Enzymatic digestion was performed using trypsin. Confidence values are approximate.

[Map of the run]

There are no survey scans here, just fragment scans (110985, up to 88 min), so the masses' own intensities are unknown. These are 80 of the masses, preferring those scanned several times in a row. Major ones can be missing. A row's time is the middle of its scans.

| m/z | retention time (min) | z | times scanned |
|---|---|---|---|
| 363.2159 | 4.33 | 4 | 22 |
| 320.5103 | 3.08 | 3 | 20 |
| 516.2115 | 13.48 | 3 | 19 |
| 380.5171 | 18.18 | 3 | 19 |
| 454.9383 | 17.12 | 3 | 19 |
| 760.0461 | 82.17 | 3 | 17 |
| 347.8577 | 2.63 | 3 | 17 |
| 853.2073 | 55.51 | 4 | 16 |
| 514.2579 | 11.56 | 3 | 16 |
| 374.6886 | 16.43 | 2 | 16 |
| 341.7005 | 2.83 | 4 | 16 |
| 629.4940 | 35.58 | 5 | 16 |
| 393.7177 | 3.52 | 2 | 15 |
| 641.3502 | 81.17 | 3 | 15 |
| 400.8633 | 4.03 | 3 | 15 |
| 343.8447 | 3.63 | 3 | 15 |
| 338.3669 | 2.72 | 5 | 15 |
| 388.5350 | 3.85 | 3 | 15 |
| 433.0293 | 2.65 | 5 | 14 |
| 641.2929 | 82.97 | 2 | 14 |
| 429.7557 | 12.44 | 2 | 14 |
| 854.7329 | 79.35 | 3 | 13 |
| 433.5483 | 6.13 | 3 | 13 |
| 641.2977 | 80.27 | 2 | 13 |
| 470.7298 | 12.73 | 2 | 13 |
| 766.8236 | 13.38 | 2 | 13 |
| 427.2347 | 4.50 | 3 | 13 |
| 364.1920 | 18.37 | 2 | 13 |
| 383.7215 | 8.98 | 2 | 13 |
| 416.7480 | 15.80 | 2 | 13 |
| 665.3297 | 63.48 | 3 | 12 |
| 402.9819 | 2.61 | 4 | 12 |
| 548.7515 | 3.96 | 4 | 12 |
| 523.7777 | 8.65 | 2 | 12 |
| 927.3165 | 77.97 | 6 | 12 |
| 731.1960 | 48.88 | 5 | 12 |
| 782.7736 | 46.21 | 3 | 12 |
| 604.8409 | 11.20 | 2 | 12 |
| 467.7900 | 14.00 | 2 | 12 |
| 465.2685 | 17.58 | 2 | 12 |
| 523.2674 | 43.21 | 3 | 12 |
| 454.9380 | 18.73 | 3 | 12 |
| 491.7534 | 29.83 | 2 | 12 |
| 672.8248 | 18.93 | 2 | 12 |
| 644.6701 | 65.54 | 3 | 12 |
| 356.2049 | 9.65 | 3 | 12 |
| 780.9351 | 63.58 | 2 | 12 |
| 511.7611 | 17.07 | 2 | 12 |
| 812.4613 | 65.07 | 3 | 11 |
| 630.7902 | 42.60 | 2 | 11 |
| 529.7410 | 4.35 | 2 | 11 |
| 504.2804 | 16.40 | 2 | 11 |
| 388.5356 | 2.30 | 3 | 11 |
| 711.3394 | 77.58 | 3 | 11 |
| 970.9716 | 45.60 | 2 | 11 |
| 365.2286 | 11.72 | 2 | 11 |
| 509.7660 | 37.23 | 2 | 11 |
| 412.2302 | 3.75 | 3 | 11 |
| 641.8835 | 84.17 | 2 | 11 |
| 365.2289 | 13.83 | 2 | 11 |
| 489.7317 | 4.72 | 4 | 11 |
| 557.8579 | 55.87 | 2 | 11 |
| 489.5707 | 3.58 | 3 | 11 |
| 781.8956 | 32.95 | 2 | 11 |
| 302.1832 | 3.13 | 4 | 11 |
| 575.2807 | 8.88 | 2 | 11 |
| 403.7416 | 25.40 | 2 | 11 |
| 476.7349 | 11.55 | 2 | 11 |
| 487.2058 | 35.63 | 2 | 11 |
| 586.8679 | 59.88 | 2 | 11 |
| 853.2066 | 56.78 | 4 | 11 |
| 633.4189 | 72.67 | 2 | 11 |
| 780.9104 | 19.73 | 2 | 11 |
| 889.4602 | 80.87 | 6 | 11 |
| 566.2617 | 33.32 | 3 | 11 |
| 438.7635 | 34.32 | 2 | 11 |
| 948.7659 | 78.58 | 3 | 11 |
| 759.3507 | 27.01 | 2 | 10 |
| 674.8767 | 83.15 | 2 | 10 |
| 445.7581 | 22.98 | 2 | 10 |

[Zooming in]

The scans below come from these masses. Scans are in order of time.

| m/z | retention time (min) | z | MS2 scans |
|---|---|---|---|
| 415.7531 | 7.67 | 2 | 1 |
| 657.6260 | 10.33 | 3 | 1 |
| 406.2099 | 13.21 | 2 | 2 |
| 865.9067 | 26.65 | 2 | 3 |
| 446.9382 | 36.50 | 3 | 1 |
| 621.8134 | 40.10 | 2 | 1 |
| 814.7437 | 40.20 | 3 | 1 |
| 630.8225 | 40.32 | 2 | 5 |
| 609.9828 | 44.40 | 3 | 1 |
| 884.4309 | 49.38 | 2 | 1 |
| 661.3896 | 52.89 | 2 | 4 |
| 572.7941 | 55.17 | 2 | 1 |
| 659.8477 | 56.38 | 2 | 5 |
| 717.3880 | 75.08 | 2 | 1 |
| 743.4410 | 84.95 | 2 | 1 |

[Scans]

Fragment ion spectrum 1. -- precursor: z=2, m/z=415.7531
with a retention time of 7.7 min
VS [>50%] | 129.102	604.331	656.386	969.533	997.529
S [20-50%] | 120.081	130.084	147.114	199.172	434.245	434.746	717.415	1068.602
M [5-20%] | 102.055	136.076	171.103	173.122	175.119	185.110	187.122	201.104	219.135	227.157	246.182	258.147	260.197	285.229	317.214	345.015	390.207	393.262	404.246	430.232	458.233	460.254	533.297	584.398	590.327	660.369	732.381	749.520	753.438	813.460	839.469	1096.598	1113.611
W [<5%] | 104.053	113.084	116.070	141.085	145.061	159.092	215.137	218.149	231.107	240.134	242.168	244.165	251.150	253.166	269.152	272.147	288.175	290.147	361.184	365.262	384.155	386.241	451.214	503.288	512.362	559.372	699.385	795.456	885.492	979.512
Fragment annotation: 147.11: y1 +K | 260.20: y2 +L | 317.21: y3 +G | 404.25: y4 +S | 533.30: y5 +E | 604.33: y6 +A | 717.42: y7 +I | 129.10: y1-18 | 130.08: y1-17 | 386.24: y4-18 | 258.15: y5-18^2+ | 102.06: Imm-E
Suggested sequence: IIAESGLK
Confidence in the match: 99%

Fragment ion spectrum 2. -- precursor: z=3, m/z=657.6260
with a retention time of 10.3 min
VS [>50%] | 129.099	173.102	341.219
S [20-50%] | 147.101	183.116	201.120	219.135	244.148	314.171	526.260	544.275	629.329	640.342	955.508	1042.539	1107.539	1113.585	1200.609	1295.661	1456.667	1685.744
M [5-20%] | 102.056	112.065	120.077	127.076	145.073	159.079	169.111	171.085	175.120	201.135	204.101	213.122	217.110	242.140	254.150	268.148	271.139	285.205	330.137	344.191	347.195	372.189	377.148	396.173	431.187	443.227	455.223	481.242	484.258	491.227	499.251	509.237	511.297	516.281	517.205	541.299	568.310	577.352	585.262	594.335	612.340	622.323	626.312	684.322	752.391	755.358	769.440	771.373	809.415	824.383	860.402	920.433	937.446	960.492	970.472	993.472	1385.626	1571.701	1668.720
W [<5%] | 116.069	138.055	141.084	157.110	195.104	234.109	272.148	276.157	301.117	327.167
Fragment annotation: 276.16: y2 +EK | 347.20: y3 +A | 484.26: y4 +H | 640.34: y6 +GV | 771.37: y7 +M | 970.47: y9 +QA | 1107.54: y10 +H | 1385.63: y12 +YD | 1456.67: y13 +A | 1571.70: y14 +D | 1685.74: y15 +N | 622.32: y6-18 | 684.32: y12-18^2+ | 1668.72: y15-17 | 102.06: Imm-E
Suggested sequence: DGLNDAYDHQAMGVHAEK
Confidence in the match: 99%

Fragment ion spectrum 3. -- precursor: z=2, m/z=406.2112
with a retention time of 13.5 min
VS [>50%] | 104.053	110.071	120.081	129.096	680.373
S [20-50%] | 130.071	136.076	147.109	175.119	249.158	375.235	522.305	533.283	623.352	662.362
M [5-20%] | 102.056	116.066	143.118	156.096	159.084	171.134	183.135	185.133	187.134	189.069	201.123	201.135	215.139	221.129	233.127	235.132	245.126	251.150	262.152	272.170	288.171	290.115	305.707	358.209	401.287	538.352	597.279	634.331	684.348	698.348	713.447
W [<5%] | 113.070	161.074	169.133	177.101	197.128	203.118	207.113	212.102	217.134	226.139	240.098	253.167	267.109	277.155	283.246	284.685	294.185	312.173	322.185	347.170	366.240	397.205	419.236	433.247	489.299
Fragment annotation: 175.12: y1 +R | 262.15: y2 +S | 375.24: y3 +I | 522.31: y4 +F | 623.35: y5 +T | 680.37: y6 +G | 189.07: b2 +MG | 290.12: b3 +T | 245.13: y2-17 | 358.21: y3-17 | 662.36: y6-18 | 161.07: a2 | 397.21: parent-18^2+ | 201.12: internal IS | 104.05: Imm-M | 120.08: Imm-F
Suggested sequence: MGTFISR
Confidence in the match: 99%

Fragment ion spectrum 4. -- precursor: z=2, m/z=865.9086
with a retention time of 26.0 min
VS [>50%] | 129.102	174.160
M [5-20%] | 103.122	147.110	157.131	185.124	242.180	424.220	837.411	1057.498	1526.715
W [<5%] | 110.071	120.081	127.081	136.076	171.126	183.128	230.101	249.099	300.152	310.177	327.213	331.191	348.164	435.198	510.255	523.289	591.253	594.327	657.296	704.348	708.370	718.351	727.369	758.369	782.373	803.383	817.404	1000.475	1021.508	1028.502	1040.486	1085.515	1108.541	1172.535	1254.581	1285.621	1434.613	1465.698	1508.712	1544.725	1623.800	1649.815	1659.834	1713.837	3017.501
Fragment annotation: 310.18: y2 +YK | 424.22: y3 +N | 523.29: y4 +V | 594.33: y5 +A | 708.37: y6 +N | 837.41: y7 +E | 1000.48: y8 +Y | 1057.50: y9 +G | 129.10: y1-18 | 1254.58: y11-64 | 510.26: b5-17 | 657.30: b6-17 | 136.08: Imm-Y
Suggested sequence: LAIDNM[+15.9949]GYENAVNYK
Confidence in the match: 99%

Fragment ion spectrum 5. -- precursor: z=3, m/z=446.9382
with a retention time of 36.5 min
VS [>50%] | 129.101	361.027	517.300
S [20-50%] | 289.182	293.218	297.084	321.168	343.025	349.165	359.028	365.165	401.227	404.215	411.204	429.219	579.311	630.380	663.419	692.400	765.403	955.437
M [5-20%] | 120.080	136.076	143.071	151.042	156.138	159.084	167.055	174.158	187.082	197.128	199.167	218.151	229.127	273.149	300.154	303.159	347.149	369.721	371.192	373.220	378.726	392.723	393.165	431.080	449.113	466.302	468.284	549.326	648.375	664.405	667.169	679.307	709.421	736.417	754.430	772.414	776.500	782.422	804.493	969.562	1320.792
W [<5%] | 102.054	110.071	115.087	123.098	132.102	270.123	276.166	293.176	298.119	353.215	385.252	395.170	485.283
Fragment annotation: 218.15: y2 +AK | 289.18: y3 +A | 404.22: y4 +D | 517.30: y5 +L | 630.38: y6 +L | 969.56: y9 +PEL | 485.28: y9^2+ | 549.33: y10^2+ +K | 709.42: b6 | 129.10: y1-18 | 353.22: b3-17 | 579.31: b5-17 | 692.40: b6-17 | 804.49: b7-18 | 300.15: internal LDA | 371.19: internal LDAA | 468.28: internal LKPE | 102.05: Imm-E
Suggested sequence: QLKPELLLDAAK
Confidence in the match: 99%

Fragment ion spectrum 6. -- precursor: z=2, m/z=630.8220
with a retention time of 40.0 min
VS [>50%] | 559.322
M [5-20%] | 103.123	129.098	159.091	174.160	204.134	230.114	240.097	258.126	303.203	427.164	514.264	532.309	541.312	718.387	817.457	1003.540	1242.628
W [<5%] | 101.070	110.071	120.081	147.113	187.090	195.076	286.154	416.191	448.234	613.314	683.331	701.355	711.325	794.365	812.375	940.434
Fragment annotation: 147.11: y1 +K | 204.13: y2 +G | 303.20: y3 +V | 532.31: y5 +TQ | 718.39: y6 +W | 817.46: y7 +V | 1003.54: y8 +W | 701.36: y6-17 | 240.10: b2-18 | 427.16: b3-17 | 711.33: b5-18 | 812.38: b6-18 | 940.43: b7-18 | 101.07: a1 | 230.11: a2 | 416.19: a3 | 159.09: Imm-W
Suggested sequence: QEWVWTQVGK
Confidence in the match: 99%

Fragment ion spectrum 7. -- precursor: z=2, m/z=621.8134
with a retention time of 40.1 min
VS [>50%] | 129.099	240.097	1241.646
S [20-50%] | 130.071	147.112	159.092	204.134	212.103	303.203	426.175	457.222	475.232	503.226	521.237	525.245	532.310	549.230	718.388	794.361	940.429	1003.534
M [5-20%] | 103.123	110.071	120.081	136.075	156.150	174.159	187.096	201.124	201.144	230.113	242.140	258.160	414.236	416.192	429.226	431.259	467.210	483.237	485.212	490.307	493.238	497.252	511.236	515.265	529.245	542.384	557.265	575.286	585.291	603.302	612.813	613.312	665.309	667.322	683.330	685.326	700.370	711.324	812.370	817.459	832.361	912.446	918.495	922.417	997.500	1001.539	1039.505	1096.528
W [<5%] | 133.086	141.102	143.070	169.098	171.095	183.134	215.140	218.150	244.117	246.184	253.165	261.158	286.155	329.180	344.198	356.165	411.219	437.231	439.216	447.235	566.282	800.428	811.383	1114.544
Against scan 6, this peptide measures about 18.02 Da lighter. Shared peaks include that scan's y1, y2, y3, y5, y6, y7 and y8.
Fragment annotation: 147.11: y1 +K | 204.13: y2 +G | 303.20: y3 +V | 431.26: y4 +Q | 532.31: y5 +T | 718.39: y6 +W | 817.46: y7 +V | 1003.53: y8 +W | 240.10: b2 +QE[-18.0106] | 426.18: b3 +W | 525.25: b4 +V | 711.32: b5 +W | 812.37: b6 +T | 940.43: b7 +Q | 1039.51: b8 +V | 1096.53: b9 +G | 414.24: y4-17 | 700.37: y6-18 | 800.43: y7-17 | 794.36: b6-18 | 922.42: b7-18 | 212.10: a2 | 497.25: a4 | 683.33: a5 | 612.81: parent-18^2+ | 613.31: parent-17^2+ | 230.11: internal TQ | 258.16: internal WV-28 | 286.16: internal WV | 329.18: internal TQV | 416.19: internal WTQ | 515.27: internal VWTQ | 159.09: Imm-W
Suggested sequence: QE[-18.0106]WVWTQVGK
Confidence in the match: 90%

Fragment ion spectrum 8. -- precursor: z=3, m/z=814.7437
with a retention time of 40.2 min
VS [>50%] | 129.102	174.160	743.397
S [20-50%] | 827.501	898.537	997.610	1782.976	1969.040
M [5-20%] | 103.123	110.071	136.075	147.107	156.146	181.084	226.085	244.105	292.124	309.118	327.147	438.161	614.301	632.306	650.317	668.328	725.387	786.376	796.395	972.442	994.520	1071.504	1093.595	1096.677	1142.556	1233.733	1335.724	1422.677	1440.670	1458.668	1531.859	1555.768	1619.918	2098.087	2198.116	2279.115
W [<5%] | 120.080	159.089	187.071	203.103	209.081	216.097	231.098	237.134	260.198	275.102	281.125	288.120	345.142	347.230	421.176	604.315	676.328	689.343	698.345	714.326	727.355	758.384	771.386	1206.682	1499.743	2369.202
Fragment annotation: 260.20: y2 +IK | 347.23: y3 +S | 827.50: y8 | 898.54: y9 +A | 997.61: y10 +V | 1096.68: y11 +V | 1233.73: y12 +H | 1619.92: y16 | 1782.98: y17 +Y | 1969.04: y19 +GE | 2098.09: y20 +E | 345.14: b3 +ENT | 129.10: y1-18 | 226.09: b2-18 | 216.10: a2 | 288.12: internal TEG | 110.07: Imm-H | 136.08: Imm-Y
Suggested sequence: ENTEGEYSGIEHVVAPGVVQSIK
Confidence in the match: 99%

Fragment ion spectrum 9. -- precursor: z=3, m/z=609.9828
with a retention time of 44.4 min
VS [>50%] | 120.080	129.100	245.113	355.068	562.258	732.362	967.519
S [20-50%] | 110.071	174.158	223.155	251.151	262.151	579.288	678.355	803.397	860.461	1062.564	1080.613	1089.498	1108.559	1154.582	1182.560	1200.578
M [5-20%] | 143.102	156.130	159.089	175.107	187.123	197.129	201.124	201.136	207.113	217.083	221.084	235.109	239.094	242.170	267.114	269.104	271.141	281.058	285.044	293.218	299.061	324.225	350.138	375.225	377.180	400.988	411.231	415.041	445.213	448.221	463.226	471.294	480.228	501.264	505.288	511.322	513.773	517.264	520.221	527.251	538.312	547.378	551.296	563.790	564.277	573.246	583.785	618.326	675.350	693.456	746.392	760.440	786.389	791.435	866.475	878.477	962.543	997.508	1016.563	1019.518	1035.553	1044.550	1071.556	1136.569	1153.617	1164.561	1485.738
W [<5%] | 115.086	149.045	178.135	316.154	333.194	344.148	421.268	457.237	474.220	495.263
Fragment annotation: 262.15: y2 +SR | 377.18: y3 +D | 448.22: y4 +A | 562.26: y5 +N | 675.35: y6 +L | 732.36: y7 +G | 803.40: y8 +A | 480.23: b4 | 579.29: b5 +V | 678.36: b6 +V | 791.44: b7 +L | 878.48: b8 +S | 1153.62: b11 +FAG | 786.39: y8-17 | 860.46: b8-18 | 1136.57: b11-17 | 201.12: a2 | 551.30: a5 | 110.07: Imm-H | 120.08: Imm-F
Suggested sequence: IDNHVVLSFAGLNADSR
Confidence in the match: 99%

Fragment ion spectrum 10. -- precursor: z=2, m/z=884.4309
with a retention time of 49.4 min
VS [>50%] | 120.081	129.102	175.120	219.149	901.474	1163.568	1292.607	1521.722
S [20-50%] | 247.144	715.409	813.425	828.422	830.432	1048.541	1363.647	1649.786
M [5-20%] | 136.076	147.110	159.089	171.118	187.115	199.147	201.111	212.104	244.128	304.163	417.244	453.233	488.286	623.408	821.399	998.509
Fragment annotation: 175.12: y1 +R | 417.24: y3 +LE | 488.29: y4 +A | 715.41: y6 +NL | 830.43: y7 +D | 901.47: y8 +A | 1048.54: y9 +F | 1163.57: y10 +D | 1292.61: y11 +E | 1363.65: y12 +A | 1521.72: y14 +GT | 247.14: b2 +FV | 304.16: b3 +G | 219.15: a2 | 120.08: Imm-F
Suggested sequence: FVGTAEDFADNLALER
Confidence in the match: 99%

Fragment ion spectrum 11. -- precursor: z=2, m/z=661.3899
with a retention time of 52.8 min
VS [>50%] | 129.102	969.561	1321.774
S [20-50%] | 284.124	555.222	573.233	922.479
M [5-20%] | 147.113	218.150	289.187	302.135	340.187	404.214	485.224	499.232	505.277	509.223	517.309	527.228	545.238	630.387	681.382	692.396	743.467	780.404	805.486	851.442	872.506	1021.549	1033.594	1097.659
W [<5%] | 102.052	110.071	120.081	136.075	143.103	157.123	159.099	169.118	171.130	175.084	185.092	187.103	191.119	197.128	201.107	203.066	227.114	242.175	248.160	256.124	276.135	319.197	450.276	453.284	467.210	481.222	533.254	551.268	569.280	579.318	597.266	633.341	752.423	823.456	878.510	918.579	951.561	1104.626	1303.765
Relative to scan 5, this peptide measures about 17.03 Da lighter. Recurring here: scan 5's y2, y3, y4, y6 and y9. Moved by the same mass: that scan's b6 to 692.40.
Fragment annotation: 147.11: y1 +K | 218.15: y2 +A | 289.19: y3 +A | 404.21: y4 +D | 630.39: y6 +LL | 743.47: y7 +L | 872.51: y8 +E | 969.56: y9 +P | 1097.66: y10 +K | 450.28: b4 | 579.32: b5 +E | 692.40: b6 +L | 805.49: b7 +L | 918.58: b8 +L | 1033.59: b9 +D | 517.31: b9^2+ | 1104.63: b10 +A | 129.10: y1-18 | 951.56: y9-18 | 197.13: a2 | 1321.77: parent | 340.19: internal PEL | 681.38: internal PELLLD
Suggested sequence: [-17.0265]-QLKPELLLDAAK
Confidence in the match: 99%

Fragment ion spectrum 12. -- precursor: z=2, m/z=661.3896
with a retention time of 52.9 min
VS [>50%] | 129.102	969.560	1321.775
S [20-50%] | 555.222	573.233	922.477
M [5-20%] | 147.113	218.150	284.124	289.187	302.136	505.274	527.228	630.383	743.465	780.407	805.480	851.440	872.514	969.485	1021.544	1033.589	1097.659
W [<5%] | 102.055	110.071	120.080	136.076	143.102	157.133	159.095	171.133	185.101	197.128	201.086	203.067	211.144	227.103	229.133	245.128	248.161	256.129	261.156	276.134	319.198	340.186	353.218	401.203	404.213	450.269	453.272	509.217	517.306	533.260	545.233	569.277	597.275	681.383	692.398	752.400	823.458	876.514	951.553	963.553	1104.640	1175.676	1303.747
Same precursor as scan 11 and at about the same time. Shared peaks include scan 11's y2, y3, y4, y6, y7, y8, y9 and y10.
Fragment annotation: 147.11: y1 +K | 218.15: y2 +A | 289.19: y3 +A | 404.21: y4 +D | 630.38: y6 +LL | 743.47: y7 +L | 872.51: y8 +E | 969.56: y9 +P | 1097.66: y10 +K | 353.22: b3 +[-17.0265]-QLK | 450.27: b4 +P | 692.40: b6 +EL | 805.48: b7 +L | 1033.59: b9 +LD | 1104.64: b10 +A | 1175.68: b11 +A | 129.10: y1-18 | 951.55: y9-18 | 197.13: a2 | 1321.78: parent | 340.19: internal PEL | 453.27: internal PELL | 681.38: internal PELLLD | 102.06: Imm-E
Suggested sequence: [-17.0265]-QLKPELLLDAAK
Confidence in the match: 99%

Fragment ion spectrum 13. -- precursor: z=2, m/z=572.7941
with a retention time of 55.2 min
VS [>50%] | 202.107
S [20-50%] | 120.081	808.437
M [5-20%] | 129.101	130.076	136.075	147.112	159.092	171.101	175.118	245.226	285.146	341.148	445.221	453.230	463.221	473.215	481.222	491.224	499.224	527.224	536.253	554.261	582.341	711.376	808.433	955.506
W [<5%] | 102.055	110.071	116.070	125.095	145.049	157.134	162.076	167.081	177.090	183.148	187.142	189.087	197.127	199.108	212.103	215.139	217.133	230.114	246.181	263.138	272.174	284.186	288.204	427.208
Fragment annotation: 175.12: y1 +R | 288.20: y2 +I | 582.34: y4 +FF | 711.38: y5 +E | 808.44: y6 +P | 955.51: y7 +F | 189.09: b2 +ST | 102.06: Imm-E | 120.08: Imm-F
Suggested sequence: STFPEFFIR at M+1
Confidence in the match: 99%

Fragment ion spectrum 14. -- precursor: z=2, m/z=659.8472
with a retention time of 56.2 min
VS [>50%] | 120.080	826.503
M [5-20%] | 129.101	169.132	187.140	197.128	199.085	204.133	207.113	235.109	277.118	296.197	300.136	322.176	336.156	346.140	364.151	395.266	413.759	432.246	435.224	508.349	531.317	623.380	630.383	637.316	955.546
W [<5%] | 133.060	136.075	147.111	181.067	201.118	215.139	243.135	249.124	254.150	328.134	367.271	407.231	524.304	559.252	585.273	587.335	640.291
Fragment annotation: 147.11: y1 +K | 204.13: y2 +G | 432.25: y4 +ID | 531.32: y5 +V | 630.38: y6 +V | 826.50: y8 +PV | 413.76: y8^2+ | 955.55: y9 +E | 364.15: b3 +[+42.0106]-SSF | 129.10: y1-18 | 346.14: b3-18 | 336.16: a3 | 169.13: internal PV-28 | 197.13: internal PV | 207.11: internal SF-28 | 235.11: internal SF | 249.12: internal FE-28 | 277.12: internal FE | 296.20: internal PVV | 395.27: internal PVVV | 508.35: internal PVVVI | 623.38: internal PVVVID | 120.08: Imm-F
Suggested sequence: [+42.0106]-SSFEPVVVIDGK
Confidence in the match: 99%

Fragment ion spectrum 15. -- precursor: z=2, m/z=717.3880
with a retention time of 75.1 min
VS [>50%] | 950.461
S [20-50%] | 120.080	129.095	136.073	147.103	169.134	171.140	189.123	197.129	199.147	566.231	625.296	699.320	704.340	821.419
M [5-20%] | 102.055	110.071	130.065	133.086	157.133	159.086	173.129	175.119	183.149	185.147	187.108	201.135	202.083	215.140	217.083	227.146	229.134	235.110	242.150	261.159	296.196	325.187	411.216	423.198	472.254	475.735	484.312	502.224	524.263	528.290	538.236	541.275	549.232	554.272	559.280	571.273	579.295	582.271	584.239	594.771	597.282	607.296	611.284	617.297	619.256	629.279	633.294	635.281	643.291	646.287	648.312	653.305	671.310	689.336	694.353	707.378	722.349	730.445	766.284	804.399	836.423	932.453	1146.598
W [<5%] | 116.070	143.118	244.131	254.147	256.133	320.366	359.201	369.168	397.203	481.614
Fragment annotation: 189.12: y2 +VA | 484.31: y5 +PVV | 325.19: b3 +NPL | 472.25: b4 +F | 722.35: b6 +SY | 821.42: b7 +V | 950.46: b8 +E | 541.28: b5-18 | 704.34: b6-18 | 804.40: b7-17 | 932.45: b8-18 | 694.35: a6 | 296.20: internal PVV | 707.38: internal PLFSYV | 102.06: Imm-E | 120.08: Imm-F | 136.07: Imm-Y
Suggested sequence: NPLFSYVEPVVVA
Confidence in the match: 99%

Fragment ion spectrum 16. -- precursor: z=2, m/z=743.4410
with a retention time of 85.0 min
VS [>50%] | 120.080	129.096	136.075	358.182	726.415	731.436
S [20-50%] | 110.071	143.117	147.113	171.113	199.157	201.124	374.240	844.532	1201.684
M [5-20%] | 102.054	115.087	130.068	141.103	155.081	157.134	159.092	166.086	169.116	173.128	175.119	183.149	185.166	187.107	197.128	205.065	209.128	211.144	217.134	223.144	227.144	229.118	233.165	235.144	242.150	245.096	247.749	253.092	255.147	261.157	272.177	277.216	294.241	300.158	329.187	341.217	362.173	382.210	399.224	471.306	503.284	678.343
Fragment annotation: 147.11: y1 +K | 261.16: y2 +N | 374.24: y3 +L | 844.53: y7 | 1201.68: y10 +DEI | 171.11: b2 +VA | 399.22: b4 +ID | 143.12: a2 | 300.16: internal AID | 341.22: internal LLN | 102.05: Imm-E | 120.08: Imm-F
Suggested sequence: VAIDEIIPFLLNK at M+1
Confidence in the match: 99%

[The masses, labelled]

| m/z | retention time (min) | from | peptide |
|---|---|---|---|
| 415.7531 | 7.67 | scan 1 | IIAESGLK |
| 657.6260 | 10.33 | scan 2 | DGLNDAYDHQAMGVHAEK |
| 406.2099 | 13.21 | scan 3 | MGTFISR |
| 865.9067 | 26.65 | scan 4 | LAIDNM[+15.9949]GYENAVNYK |
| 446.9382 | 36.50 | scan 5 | QLKPELLLDAAK |
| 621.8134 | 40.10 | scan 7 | QE[-18.0106]WVWTQVGK |
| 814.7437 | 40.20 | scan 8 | ENTEGEYSGIEHVVAPGVVQSIK |
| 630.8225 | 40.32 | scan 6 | QEWVWTQVGK |
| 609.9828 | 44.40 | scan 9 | IDNHVVLSFAGLNADSR |
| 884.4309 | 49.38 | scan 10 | FVGTAEDFADNLALER |
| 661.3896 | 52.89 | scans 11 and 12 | [-17.0265]-QLKPELLLDAAK |
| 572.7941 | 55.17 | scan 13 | STFPEFFIR at M+1 |
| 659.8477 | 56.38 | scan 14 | [+42.0106]-SSFEPVVVIDGK |
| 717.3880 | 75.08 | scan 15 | NPLFSYVEPVVVA |
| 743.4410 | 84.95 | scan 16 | VAIDEIIPFLLNK at M+1 |